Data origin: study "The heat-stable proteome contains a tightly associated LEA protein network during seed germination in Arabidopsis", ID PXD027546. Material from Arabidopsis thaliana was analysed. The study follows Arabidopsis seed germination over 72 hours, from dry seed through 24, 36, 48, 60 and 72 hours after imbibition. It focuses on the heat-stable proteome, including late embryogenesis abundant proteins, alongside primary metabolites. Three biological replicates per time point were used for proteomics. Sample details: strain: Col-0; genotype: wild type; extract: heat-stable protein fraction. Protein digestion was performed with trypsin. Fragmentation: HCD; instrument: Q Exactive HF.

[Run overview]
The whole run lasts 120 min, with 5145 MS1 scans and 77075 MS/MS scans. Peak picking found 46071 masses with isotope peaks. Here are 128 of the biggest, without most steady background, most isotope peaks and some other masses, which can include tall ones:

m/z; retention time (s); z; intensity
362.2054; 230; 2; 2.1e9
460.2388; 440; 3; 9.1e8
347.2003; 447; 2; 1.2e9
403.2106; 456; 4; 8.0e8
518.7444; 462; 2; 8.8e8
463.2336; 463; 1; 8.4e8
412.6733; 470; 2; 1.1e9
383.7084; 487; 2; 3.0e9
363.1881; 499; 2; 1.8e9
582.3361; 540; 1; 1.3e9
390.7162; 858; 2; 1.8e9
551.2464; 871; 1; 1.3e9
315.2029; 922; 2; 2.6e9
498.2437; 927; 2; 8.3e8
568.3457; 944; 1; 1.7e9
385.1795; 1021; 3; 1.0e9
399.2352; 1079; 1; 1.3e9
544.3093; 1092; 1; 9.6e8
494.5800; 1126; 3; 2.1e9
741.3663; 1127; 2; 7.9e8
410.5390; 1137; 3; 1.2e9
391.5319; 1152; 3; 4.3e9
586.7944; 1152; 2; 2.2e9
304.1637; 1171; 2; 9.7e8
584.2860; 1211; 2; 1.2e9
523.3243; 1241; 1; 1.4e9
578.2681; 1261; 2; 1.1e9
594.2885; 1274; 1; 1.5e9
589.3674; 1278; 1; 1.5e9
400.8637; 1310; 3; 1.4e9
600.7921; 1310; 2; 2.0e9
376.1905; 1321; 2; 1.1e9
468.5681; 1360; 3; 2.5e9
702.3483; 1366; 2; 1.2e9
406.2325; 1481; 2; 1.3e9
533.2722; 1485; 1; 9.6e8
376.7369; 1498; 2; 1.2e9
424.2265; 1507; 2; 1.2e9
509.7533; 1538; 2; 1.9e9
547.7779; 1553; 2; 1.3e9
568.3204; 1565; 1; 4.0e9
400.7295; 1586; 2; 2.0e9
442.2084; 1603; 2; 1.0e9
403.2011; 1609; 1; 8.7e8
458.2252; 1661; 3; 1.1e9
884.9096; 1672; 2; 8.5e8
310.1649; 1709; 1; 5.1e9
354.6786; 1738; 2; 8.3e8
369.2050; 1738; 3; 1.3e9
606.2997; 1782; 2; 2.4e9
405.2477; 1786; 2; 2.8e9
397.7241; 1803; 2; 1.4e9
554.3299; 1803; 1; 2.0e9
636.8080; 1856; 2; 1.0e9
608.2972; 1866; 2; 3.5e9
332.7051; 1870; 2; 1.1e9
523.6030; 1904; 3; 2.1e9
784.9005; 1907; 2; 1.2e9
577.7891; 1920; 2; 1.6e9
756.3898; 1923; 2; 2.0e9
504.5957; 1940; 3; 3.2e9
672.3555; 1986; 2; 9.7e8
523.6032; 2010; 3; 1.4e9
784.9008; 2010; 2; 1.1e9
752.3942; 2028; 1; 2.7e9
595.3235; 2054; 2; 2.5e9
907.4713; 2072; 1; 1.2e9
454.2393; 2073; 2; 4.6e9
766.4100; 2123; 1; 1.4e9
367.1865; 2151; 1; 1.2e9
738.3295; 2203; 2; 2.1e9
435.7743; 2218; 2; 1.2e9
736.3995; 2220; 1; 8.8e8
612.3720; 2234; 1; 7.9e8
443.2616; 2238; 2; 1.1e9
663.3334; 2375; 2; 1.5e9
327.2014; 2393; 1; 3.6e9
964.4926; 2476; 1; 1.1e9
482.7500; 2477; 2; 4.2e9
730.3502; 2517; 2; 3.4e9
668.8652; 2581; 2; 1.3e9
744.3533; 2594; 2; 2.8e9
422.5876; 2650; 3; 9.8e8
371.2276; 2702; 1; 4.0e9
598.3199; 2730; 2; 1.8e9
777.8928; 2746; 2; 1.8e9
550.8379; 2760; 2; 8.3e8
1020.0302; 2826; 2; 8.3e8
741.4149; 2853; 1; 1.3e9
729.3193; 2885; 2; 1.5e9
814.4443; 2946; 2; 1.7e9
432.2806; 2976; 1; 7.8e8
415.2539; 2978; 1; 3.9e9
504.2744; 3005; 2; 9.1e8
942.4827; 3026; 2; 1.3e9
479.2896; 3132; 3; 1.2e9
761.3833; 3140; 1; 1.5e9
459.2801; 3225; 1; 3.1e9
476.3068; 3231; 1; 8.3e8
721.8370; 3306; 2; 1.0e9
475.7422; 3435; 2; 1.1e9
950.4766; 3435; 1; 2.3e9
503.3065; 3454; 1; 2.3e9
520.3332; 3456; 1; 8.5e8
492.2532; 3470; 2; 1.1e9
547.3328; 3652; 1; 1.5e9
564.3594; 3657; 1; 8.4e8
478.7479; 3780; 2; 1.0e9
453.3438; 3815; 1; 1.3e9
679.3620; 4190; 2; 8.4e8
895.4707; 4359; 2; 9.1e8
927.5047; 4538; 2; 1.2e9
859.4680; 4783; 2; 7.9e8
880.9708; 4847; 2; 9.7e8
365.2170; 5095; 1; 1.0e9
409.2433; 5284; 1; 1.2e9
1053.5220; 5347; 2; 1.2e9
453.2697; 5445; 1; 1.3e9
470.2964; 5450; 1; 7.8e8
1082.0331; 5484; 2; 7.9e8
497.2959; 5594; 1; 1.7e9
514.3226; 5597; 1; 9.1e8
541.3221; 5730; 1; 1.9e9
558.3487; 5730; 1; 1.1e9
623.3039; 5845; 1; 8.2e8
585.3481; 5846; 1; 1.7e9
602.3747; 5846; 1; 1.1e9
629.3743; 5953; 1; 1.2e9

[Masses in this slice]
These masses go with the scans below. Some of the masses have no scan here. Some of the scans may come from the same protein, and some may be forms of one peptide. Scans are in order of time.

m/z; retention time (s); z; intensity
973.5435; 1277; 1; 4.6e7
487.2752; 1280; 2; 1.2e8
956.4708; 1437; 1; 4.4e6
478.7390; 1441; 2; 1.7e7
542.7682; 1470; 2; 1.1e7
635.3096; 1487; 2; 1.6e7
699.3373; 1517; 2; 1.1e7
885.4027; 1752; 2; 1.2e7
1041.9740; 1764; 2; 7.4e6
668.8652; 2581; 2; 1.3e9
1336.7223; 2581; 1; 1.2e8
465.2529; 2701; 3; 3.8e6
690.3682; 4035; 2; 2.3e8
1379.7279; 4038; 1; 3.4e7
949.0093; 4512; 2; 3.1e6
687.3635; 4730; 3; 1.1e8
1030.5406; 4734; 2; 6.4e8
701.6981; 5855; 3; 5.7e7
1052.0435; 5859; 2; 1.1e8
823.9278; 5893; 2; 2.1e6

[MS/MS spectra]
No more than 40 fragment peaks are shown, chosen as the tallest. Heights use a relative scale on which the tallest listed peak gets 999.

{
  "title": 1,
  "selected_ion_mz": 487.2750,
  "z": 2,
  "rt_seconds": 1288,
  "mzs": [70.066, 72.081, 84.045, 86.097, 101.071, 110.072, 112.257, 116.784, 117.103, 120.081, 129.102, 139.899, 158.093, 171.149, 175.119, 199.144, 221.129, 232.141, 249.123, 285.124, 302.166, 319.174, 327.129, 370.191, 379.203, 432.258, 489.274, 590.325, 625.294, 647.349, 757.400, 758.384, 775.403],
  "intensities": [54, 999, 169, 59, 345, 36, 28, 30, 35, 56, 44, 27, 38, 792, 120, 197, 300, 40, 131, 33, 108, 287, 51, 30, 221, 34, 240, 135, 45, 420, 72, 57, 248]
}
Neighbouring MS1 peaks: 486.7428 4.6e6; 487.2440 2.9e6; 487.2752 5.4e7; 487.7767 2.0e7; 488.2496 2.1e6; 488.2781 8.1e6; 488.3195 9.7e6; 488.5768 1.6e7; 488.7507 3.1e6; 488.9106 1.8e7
Call: VVQGTGISGR (99%)
Protein: 12S seed storage protein CRC (CRC, Q96318)
Fragment annotation:
immonium V 72.081
a_2 171.149
y_7 647.349
immonium Q 101.071
y_3 319.174
y_8 775.403
y_5 489.274
y_8-H2O++ 379.203
b_2 199.144
immonium Q-NH3 84.045
y_6 590.325
y_1 175.119
y_8-H2O 757.400
immonium L/I 86.097
y_8-NH3 758.384
y_2 232.141
y_1-NH3 158.093
y_4 432.258

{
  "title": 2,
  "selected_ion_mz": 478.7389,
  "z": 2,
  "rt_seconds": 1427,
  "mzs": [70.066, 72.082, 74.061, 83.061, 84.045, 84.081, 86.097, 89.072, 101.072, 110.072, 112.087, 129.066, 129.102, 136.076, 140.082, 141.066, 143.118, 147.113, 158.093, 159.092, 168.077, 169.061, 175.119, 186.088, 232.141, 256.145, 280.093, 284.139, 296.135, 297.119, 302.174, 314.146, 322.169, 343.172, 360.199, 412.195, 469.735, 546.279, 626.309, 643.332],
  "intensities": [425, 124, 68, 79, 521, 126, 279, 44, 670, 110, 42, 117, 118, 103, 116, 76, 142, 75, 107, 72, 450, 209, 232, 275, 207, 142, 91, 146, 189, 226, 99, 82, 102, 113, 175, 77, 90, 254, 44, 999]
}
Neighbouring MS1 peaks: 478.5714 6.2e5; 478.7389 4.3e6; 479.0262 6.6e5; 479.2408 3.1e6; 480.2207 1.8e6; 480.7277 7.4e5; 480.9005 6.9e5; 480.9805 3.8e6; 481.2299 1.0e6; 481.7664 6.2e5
Call: QGQPWQGR (99%)
Protein: 12S seed storage protein CRC (CRC, Q96318)
Fragment annotation:
y_5 643.332
a_1 101.072
immonium Q-NH3 84.045
b_2-H2O 168.077
immonium P 70.066
b_2 186.088
y_4 546.279
y_1 175.119
b_3-NH3 297.119
b_2-NH3 169.061
y_2 232.141
b_3-H2O 296.135
y_3 360.199
internal PW 284.139
internal PW-CO 256.145
y_3-NH3 343.172
a_2 158.093
y_5++ 322.169
precursor-H2O++ 469.735
b_3 314.146
internal QPW 412.195
immonium W 159.092
y_5-NH3 626.309
immonium R-NH3 112.087

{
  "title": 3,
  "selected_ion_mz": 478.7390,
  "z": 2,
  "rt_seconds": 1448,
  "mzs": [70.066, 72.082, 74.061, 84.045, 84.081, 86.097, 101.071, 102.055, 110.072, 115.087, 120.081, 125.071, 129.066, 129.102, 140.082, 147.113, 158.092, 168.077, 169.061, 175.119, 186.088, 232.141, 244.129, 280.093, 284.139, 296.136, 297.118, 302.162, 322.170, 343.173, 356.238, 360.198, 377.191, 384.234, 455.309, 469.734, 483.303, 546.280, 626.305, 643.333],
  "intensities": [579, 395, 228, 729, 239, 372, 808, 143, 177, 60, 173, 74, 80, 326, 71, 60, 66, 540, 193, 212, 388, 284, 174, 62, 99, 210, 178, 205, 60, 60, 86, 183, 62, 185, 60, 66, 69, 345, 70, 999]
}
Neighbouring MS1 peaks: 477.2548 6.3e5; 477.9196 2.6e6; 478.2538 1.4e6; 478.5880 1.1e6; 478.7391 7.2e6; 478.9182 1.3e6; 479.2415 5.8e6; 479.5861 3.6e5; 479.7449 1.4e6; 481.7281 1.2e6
Same precursor as scan 2 and at about the same time. The peaks in common include that scan's b_2, y_1, y_2, y_3, y_4, y_5 and y_5++.
Call: QGQPWQGR (99%)
Protein: 12S seed storage protein CRC (CRC, Q96318)
Fragment annotation:
y_5 643.333
a_1 101.071
immonium Q-NH3 84.045
immonium P 70.066
b_2-H2O 168.077
b_2 186.088
y_4 546.280
y_2 232.141
y_1 175.119
b_3-H2O 296.136
b_2-NH3 169.061
y_3 360.198
b_3-NH3 297.118
internal PW 284.139
y_5-NH3 626.305
precursor-H2O++ 469.734
a_2 158.092
y_5++ 322.170
y_3-NH3 343.173

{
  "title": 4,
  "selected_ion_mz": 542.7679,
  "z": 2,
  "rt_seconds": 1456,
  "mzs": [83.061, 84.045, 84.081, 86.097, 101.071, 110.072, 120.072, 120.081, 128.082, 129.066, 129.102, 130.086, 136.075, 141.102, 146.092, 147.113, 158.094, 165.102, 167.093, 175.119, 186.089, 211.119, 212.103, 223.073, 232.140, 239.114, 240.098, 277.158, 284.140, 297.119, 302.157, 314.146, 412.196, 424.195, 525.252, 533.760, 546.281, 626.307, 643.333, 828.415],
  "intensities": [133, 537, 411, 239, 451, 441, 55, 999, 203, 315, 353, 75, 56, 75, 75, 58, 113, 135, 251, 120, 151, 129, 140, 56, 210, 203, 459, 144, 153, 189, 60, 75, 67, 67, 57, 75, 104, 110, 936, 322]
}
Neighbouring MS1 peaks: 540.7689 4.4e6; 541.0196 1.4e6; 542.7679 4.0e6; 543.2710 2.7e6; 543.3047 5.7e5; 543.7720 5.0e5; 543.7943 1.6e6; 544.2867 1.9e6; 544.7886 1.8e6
Against scan 3, the neutral mass is about 128.06 Da heavier. Recurring here: scan 3's y_1, y_2, y_4 and y_5. Shifted by that mass: scan 3's b_2 to 314.146 (b_3 here).
Call: QQGQPWQGR (99%)
Protein: 12S seed storage protein CRC (CRC, Q96318)
Fragment annotation:
y_5 643.333
immonium Q-NH3 84.045
b_2-NH3 240.098
a_1 101.071
y_7 828.415
y_2 232.140
b_2-H2O 239.114
b_3-NH3 297.119
y_1 175.119
y_1-NH3 158.094
y_5-NH3 626.307
y_4 546.281
b_3 314.146
precursor-H2O++ 533.760
internal QPW 412.196
b_4-H2O 424.195

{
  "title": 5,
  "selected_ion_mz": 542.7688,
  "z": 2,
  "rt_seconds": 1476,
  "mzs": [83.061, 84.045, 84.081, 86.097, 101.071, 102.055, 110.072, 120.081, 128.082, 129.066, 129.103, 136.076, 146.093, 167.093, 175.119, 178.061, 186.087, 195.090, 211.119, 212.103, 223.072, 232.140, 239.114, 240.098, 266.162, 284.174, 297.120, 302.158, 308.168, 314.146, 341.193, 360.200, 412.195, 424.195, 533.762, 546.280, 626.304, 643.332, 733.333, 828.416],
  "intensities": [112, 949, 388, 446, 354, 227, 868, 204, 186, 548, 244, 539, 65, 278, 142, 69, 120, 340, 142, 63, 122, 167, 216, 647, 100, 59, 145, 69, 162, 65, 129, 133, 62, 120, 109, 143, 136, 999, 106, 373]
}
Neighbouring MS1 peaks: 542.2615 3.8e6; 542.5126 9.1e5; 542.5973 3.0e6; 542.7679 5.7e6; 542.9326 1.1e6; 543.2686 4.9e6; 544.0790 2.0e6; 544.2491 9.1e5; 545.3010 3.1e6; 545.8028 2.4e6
Same precursor as scan 4 and at about the same time. Recurring here: scan 4's b_3, y_1, y_2, y_4, y_5 and y_7.
Call: QQGQPWQGR (99%)
Protein: 12S seed storage protein CRC (CRC, Q96318)
Fragment annotation:
y_5 643.332
immonium Q-NH3 84.045
b_2-NH3 240.098
y_7 828.416
a_1 101.071
b_2-H2O 239.114
y_2 232.140
b_3-NH3 297.120
y_4 546.280
y_1 175.119
y_5-NH3 626.304
y_3 360.200
b_4-H2O 424.195
precursor-H2O++ 533.762
b_3 314.146

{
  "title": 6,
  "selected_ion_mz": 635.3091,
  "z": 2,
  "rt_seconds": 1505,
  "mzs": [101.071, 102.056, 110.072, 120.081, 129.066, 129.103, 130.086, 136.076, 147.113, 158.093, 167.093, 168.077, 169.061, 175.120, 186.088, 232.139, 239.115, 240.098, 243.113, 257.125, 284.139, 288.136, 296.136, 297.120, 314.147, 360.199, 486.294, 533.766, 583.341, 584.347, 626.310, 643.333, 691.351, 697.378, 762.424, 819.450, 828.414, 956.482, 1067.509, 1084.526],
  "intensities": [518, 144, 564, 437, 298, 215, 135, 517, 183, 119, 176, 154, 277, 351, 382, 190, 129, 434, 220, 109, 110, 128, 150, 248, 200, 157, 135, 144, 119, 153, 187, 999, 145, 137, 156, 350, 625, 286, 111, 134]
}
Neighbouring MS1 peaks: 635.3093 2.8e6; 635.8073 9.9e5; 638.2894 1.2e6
Relative to scan 5, the neutral mass is about 185.08 Da heavier. The peaks in common include that scan's y_1, y_2, y_3, y_5 and y_7.
Call: GQQQGQPWQGR (99%)
Protein: 12S seed storage protein CRC (CRC, Q96318)
Fragment annotation:
y_5 643.333
y_7 828.414
immonium Q 101.071
b_2 186.088
y_1 175.120
b_2-NH3 169.061
b_3-NH3 297.120
b_3 314.147
y_2 232.139
precursor-H2O++ 626.310
y_3 360.199
b_2-H2O 168.077
b_3-H2O 296.136
y_9 1084.526
a_2 158.093
y_9-NH3 1067.509
internal PW 284.139
internal QQ 257.125

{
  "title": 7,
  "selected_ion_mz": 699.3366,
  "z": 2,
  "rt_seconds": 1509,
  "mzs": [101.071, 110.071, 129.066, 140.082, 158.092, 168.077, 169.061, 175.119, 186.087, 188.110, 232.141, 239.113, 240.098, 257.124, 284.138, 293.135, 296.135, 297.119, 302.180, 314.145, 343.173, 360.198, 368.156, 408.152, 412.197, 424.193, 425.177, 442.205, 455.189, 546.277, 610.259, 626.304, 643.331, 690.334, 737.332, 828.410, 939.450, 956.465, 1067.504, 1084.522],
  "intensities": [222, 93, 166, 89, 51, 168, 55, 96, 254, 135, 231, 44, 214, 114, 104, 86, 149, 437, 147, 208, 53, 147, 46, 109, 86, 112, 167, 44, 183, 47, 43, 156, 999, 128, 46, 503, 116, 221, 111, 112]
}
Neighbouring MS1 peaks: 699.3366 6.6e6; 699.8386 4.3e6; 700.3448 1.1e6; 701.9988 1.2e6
Compared with scan 6, the neutral mass is about 128.06 Da heavier. The peaks in common include that scan's y_1, y_2, y_3, y_5, y_7 and y_9. Moved by the same mass: scan 6's b_2 to 314.145 (b_3 here), b_3 to 442.205 (b_4 here).
Call: QGQQQGQPWQGR (99%)
Protein: 12S seed storage protein CRC (CRC, Q96318)
Fragment annotation:
y_5 643.331
y_7 828.410
b_3-NH3 297.119
b_2 186.087
y_2 232.141
a_1 101.071
y_8 956.465
b_3 314.145
b_2-H2O 168.077
b_4-NH3 425.177
y_5-NH3 626.304
b_3-H2O 296.135
y_3 360.198
precursor-H2O++ 690.334
y_8-NH3 939.450
internal QQ 257.124
y_9 1084.522
b_4-H2O 424.193
y_9-NH3 1067.504
internal PW 284.138
y_1 175.119
internal QPW 412.197
b_2-NH3 169.061
y_3-NH3 343.173
a_2 158.092
y_4 546.277
b_7-H2O 737.332
b_4 442.205
b_6-NH3 610.259

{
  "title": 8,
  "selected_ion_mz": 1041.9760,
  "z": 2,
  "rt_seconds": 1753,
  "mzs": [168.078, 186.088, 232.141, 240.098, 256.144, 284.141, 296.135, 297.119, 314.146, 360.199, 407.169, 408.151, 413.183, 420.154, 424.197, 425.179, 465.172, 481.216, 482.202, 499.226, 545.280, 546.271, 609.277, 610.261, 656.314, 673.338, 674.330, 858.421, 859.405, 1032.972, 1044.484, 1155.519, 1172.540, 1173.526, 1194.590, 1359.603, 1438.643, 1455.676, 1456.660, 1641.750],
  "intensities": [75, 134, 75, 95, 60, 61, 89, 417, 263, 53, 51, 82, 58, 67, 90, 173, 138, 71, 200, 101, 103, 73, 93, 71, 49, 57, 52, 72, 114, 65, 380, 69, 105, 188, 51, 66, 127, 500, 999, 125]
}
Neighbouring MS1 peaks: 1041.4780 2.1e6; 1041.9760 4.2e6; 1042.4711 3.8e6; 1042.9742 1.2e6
Call: QGQQGQPWEGQGQ[+0.9840]QGQQGR (50%); or QGQQGQPWEGQ[+0.9840]GQQGQQGR (40%); or QGQQGQPWEGQGQQ[+0.9840]GQQGR (5%)
The doubt is over which residue is modified.
Protein: 12S seed storage protein CRC (CRC, Q96318)
Fragment annotation for the leading candidate:
y_13 1456.660
b_3-NH3 297.119
y_10 1044.484
b_3 314.146
b_5-NH3 482.202
y_11 1173.526
b_4-NH3 425.179
b_2 186.088
y_13-H2O 1438.643
y_15 1641.750
y_8 859.405
y_5 545.280
b_5 499.226
b_6-H2O 609.277
b_4-H2O 424.197
b_3-H2O 296.135
y_2 232.141
b_2-H2O 168.078
b_5-H2O 481.216
b_6-NH3 610.261
y_11-H2O 1155.519
y_12 1359.603
precursor-H2O++ 1032.972
internal PW 284.141
internal PW-CO 256.144
internal PWE 413.183
y_6 673.338
y_3 360.199
y_6-NH3 656.314

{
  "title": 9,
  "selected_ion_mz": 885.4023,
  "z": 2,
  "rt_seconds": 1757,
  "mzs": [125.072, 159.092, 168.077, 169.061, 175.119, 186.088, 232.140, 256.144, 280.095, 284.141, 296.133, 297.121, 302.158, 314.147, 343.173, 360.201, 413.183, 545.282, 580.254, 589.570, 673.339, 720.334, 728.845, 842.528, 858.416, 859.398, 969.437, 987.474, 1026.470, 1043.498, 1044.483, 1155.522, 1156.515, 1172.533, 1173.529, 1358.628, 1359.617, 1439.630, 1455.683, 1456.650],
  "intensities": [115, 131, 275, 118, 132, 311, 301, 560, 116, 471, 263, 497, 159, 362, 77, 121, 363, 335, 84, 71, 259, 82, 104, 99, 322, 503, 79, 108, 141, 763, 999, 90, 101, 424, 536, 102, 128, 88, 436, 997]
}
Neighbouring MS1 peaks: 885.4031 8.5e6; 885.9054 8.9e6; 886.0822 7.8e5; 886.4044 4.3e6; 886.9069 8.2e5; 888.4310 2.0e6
Call: QGQPWEGQGQ[+0.9840]QGQQGR (60%); or QGQPWEGQ[+0.9840]GQQGQQGR (35%)
The doubt is over which residue is modified.
Protein: 12S seed storage protein CRC (CRC, Q96318)
Fragment annotation for the leading candidate:
y_10 1044.483
y_13 1456.650
internal PW-CO 256.144
y_11 1173.529
y_8 859.398
b_3-NH3 297.121
internal PW 284.141
internal PWE 413.183
b_3 314.147
y_5 545.282
b_2 186.088
y_2 232.140
b_2-H2O 168.077
b_3-H2O 296.133
y_6 673.339
y_1 175.119
immonium W 159.092
y_12 1359.617
y_3 360.201
b_2-NH3 169.061
y_9 987.474
y_13++ 728.845
y_11-NH3 1156.515
y_11-H2O 1155.522
y_13-NH3 1439.630
b_5-NH3 580.254
y_3-NH3 343.173

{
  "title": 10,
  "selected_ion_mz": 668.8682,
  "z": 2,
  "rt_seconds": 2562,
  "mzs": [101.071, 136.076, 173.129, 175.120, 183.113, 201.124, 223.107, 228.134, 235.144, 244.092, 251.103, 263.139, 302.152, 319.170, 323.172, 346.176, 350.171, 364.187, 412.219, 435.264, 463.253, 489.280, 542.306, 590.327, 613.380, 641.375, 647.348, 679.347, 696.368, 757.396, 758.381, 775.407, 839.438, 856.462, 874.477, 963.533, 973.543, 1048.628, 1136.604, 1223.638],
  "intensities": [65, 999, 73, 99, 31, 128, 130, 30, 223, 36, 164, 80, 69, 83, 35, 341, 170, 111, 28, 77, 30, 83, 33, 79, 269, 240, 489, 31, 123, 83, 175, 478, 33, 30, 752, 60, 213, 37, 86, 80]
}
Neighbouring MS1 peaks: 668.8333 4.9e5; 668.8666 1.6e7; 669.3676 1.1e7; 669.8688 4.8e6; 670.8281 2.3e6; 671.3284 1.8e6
Against scan 1, this peptide measures about 363.19 Da heavier. Recurring here: scan 1's y_1, y_3, y_5, y_6, y_7 and y_8.
Call: ISYVVQGTGISGR (99%)
Protein: 12S seed storage protein CRC (CRC, Q96318)
Fragment annotation:
immonium Y 136.076
y_9 874.477
y_7 647.348
y_8 775.407
b_3-H2O 346.176
internal YV-CO 235.144
y_10 973.543
y_8-NH3 758.381
internal SYV 350.171
internal SY 251.103
internal SY-CO 223.107
b_2 201.124
b_3 364.187
y_1 175.120
y_11 1136.604
y_5 489.280
y_3 319.170
y_8-H2O 757.396
y_12 1223.638
internal YV 263.139
y_6 590.327
a_4 435.264
a_2 173.129
immonium Q 101.071
b_2-H2O 183.113
y_9-H2O 856.462
b_4 463.253
internal VQ 228.134

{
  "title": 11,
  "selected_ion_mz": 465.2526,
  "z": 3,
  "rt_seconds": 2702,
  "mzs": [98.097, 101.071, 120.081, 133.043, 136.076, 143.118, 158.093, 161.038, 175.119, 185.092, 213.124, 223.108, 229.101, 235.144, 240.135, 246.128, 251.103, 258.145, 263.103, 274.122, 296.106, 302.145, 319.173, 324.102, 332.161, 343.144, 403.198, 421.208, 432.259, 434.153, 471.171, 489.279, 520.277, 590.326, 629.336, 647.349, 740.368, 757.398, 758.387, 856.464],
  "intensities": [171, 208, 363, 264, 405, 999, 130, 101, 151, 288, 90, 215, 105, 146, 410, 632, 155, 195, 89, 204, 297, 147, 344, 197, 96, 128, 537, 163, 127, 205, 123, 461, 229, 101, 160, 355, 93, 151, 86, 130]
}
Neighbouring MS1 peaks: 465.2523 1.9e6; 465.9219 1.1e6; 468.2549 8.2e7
Relative to scan 10, this peptide measures about 57.01 Da heavier. The peaks in common include that scan's y_1, y_3, y_5, y_6 and y_7. Shifted by that mass: that scan's b_2 to 258.145, b_3 to 421.208, b_4 to 520.277.
Call: [+57.0215]-ISYVVQGTGISGR (75%)
Protein: 12S seed storage protein CRC (CRC, Q96318), if the peptide is right
Fragment annotation:
a_1 143.118
b_3-H2O 403.198
y_5 489.279
b_2-H2O 240.135
immonium Y 136.076
y_7 647.349
y_3 319.173
b_4 520.277
internal SY-CO 223.108
immonium Q 101.071
b_2 258.145
b_3 421.208
y_7-H2O 629.336
internal SY 251.103
y_1 175.119
y_8-H2O 757.398
y_3-NH3 302.145
y_1-NH3 158.093
y_9-H2O 856.464
y_4 432.259
y_6 590.326
y_8-NH3 758.387

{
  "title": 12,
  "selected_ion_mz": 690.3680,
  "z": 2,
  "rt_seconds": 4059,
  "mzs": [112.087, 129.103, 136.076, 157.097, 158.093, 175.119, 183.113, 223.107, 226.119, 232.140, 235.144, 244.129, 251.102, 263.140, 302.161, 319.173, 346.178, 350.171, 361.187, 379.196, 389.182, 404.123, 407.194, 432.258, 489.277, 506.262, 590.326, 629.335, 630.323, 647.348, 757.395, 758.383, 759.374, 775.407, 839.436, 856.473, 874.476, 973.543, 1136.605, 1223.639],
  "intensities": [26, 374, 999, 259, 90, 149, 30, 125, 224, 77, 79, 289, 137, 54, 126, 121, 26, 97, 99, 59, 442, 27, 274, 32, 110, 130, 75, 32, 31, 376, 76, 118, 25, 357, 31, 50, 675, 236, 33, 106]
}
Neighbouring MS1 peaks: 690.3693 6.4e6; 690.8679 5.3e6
Compared with scan 10, the neutral mass is about 43.00 Da heavier. The peaks in common include scan 10's y_5, y_6, y_7, y_8, y_9, y_10, y_11 and y_12. Moved by the same mass: scan 10's b_2 to 244.129, b_3 to 407.194, b_4 to 506.262.
Call: [+43.0058]-ISYVVQGTGISGR (90%)
Protein: 12S seed storage protein CRC (CRC, Q96318)
Fragment annotation:
immonium Y 136.076
y_9 874.476
b_3-H2O 389.182
y_7 647.348
a_1 129.103
y_8 775.407
b_2 244.129
b_3 407.194
b_1 157.097
y_10 973.543
b_2-H2O 226.119
y_1 175.119
internal SY 251.102
b_4 506.262
internal SY-CO 223.107
y_3 319.173
y_8-NH3 758.383
y_5 489.277
y_12 1223.639
internal SYV 350.171
y_1-NH3 158.093
internal YV-CO 235.144
y_2 232.140
y_8-H2O 757.395
y_6 590.326
a_3 379.196
internal YV 263.140
y_9-H2O 856.473
y_11 1136.605
y_7-H2O 629.335
y_4 432.258
y_7-NH3 630.323
immonium R-NH3 112.087

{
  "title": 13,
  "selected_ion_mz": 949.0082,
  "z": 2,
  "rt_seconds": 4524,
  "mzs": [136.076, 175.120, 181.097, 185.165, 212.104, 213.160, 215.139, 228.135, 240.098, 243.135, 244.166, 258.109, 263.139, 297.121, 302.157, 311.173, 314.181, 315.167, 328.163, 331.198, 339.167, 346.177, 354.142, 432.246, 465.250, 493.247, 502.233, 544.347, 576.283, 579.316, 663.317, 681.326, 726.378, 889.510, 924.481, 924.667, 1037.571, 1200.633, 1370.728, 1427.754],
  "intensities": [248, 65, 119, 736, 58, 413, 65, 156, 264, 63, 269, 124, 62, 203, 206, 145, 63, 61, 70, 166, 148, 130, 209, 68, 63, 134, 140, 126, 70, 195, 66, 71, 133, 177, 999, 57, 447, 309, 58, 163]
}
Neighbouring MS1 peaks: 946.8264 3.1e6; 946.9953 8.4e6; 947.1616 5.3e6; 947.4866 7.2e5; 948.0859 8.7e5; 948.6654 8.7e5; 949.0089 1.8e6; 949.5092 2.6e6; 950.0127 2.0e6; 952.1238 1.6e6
Call: VIEQGGLYLPTFFTSPK (99%)
Protein: 12S seed storage protein CRC (CRC, Q96318)
Fragment annotation:
y_8 924.481
a_2 185.165
y_9 1037.571
b_2 213.160
y_10 1200.633
y_2 244.166
internal EQ-H2O 240.098
immonium Y 136.076
y_5 579.316
y_3 331.198
y_13 1427.754
internal GGL 228.135
internal PTFF 493.247
y_6 726.378
internal PTF 346.177
internal EQ 258.109
internal PTFFTS 681.326
internal PTF-H2O 328.163
y_4 432.246
internal IE-CO 215.139
internal IE 243.135
y_12 1370.728

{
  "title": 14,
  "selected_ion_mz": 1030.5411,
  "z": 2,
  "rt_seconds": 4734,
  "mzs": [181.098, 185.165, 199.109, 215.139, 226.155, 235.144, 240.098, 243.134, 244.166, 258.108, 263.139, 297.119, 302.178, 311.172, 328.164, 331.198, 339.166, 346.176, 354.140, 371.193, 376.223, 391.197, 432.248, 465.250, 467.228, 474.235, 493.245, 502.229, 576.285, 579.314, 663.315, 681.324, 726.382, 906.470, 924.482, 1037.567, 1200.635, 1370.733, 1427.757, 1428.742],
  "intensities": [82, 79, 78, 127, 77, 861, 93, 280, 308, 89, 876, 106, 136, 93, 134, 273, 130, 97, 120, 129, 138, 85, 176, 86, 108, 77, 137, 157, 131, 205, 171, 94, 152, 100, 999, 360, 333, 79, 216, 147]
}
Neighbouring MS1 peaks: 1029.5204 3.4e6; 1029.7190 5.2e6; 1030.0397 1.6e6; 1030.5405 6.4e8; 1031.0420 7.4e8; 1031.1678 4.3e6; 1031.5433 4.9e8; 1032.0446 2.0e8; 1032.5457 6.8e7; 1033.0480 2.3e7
Against scan 13, this peptide measures about 163.07 Da heavier. The peaks in common include that scan's y_4, y_5, y_6, y_8, y_9, y_10, y_12 and y_13. Shifted by that mass: that scan's b_2 to 376.223 (b_3 here).
Call: YVIEQGGLYLPTFFTSPK (99%)
Protein: 12S seed storage protein CRC (CRC, Q96318)
Fragment annotation:
y_8 924.482
b_2 263.139
a_2 235.144
y_9 1037.567
y_10 1200.635
y_2 244.166
internal IE 243.134
y_3 331.198
y_13 1427.757
y_5 579.314
y_4 432.248
y_6 726.382
b_3 376.223
internal PTFF 493.245
internal PTF-H2O 328.164
internal IEQ 371.193
internal IE-CO 215.139
y_8-H2O 906.470
internal PTF 346.176
internal PTFFTS 681.324
internal EQ-H2O 240.098
internal EQ 258.108
internal GGLY 391.197
internal PT-H2O 181.098
y_12 1370.733
internal PT 199.109
y_2-H2O 226.155

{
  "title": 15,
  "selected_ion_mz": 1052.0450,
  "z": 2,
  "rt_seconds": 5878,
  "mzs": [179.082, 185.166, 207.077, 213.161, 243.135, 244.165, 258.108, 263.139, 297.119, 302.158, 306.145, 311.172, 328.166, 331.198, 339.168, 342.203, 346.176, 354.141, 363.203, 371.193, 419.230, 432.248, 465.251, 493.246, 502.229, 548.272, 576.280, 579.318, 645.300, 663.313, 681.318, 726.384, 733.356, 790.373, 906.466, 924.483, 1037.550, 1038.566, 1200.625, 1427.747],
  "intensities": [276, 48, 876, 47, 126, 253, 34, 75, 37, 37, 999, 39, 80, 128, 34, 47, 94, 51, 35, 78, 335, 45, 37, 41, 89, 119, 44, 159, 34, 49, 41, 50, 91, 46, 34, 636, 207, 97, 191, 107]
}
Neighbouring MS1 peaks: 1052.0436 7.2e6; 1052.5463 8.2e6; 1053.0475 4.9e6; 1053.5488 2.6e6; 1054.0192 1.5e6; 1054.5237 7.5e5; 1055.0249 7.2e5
Compared with scan 14, the neutral mass is about 43.01 Da heavier. Shared peaks include scan 14's y_2, y_3, y_4, y_5, y_6, y_8, y_10 and y_13. Shifted by that mass: that scan's b_2 to 306.145, b_3 to 419.230.
Call: [+43.0058]-YVIEQGGLYLPTFFTSPK (90%)
Protein: 12S seed storage protein CRC (CRC, Q96318)
Fragment annotation:
b_2 306.145
b_1 207.077
y_8 924.483
b_3 419.230
a_1 179.082
y_2 244.165
y_10 1200.625
y_5 579.318
y_3 331.198
internal IE 243.135
b_4 548.272
y_13 1427.747
internal PTF 346.176
b_6 733.356
internal PTF-H2O 328.166
internal IEQ 371.193
y_6 726.384
internal VI-CO 185.166
internal VI 213.161
internal VIE 342.203
b_7 790.373
y_4 432.248
internal PTFF 493.246
y_8-H2O 906.466
internal EQ 258.108

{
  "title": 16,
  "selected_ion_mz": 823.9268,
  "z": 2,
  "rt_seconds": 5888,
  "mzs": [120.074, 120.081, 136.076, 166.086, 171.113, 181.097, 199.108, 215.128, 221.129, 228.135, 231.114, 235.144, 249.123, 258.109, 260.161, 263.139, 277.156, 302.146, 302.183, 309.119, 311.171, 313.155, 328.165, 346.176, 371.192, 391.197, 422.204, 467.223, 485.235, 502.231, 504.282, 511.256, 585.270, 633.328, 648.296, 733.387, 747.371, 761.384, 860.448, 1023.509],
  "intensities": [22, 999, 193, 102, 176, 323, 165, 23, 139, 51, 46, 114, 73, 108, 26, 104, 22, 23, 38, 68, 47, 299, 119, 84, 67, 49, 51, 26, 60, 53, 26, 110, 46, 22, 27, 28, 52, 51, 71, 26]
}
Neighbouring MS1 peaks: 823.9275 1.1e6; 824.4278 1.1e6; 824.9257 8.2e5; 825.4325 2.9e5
Relative to scan 14, this peptide measures about 413.23 Da lighter. Recurring here: scan 14's b_2. Moved by the same mass: that scan's y_5 to 166.086 (y_1 here), y_6 to 313.155 (y_2 here), y_8 to 511.256 (y_4 here).
Call: YVIEQGGLYLPTFF (99%)
Protein: 12S seed storage protein CRC (CRC, Q96318)
Fragment annotation:
immonium F 120.081
internal PT-H2O 181.097
y_2 313.155
immonium Y 136.076
internal GL 171.113
internal PT 199.108
internal TF-CO 221.129
internal PTF-H2O 328.165
a_2 235.144
y_4 511.256
internal EQ 258.109
b_2 263.139
y_1 166.086
internal PTF 346.176
internal TF 249.123
b_8 860.448
internal IEQ 371.192
b_7 747.371
internal GGL 228.135
internal GGLY 391.197
internal TF-H2O 231.114
b_9 1023.509
b_5 633.328
internal LY 277.156

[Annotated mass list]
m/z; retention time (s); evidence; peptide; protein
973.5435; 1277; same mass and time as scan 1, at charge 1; VVQGTGISGR; CRC
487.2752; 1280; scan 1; VVQGTGISGR; CRC
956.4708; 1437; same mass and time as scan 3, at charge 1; QGQPWQGR; CRC
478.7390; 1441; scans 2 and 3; QGQPWQGR; CRC
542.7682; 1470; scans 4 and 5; QQGQPWQGR; CRC
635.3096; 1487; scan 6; GQQQGQPWQGR; CRC
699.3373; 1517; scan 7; QGQQQGQPWQGR; CRC
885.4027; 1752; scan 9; QGQPWEGQGQ[+0.9840]QGQQGR (site uncertain); CRC
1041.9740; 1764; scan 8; QGQQGQPWEGQGQ[+0.9840]QGQQGR (site uncertain); CRC
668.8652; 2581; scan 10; ISYVVQGTGISGR; CRC
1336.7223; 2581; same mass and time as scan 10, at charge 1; ISYVVQGTGISGR; CRC
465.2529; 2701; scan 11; [+57.0215]-ISYVVQGTGISGR (uncertain); CRC, if the peptide is right
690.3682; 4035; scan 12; [+43.0058]-ISYVVQGTGISGR; CRC
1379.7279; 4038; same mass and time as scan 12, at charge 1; [+43.0058]-ISYVVQGTGISGR; CRC
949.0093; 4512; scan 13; VIEQGGLYLPTFFTSPK; CRC
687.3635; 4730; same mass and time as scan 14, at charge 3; YVIEQGGLYLPTFFTSPK; CRC
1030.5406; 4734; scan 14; YVIEQGGLYLPTFFTSPK; CRC
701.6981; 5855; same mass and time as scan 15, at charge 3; [+43.0058]-YVIEQGGLYLPTFFTSPK; CRC
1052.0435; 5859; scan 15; [+43.0058]-YVIEQGGLYLPTFFTSPK; CRC
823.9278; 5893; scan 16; YVIEQGGLYLPTFF; CRC

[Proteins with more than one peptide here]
- Scans 1, 2, 3, 4, 5, 6, 7, 8, 9, 10, 12, 13, 14, 15 and 16: 11 peptides of 12S seed storage protein CRC (CRC, Q96318). These scans cover residues 78-108 and 124-154 of its 524 residues. Scan 11 may belong here too.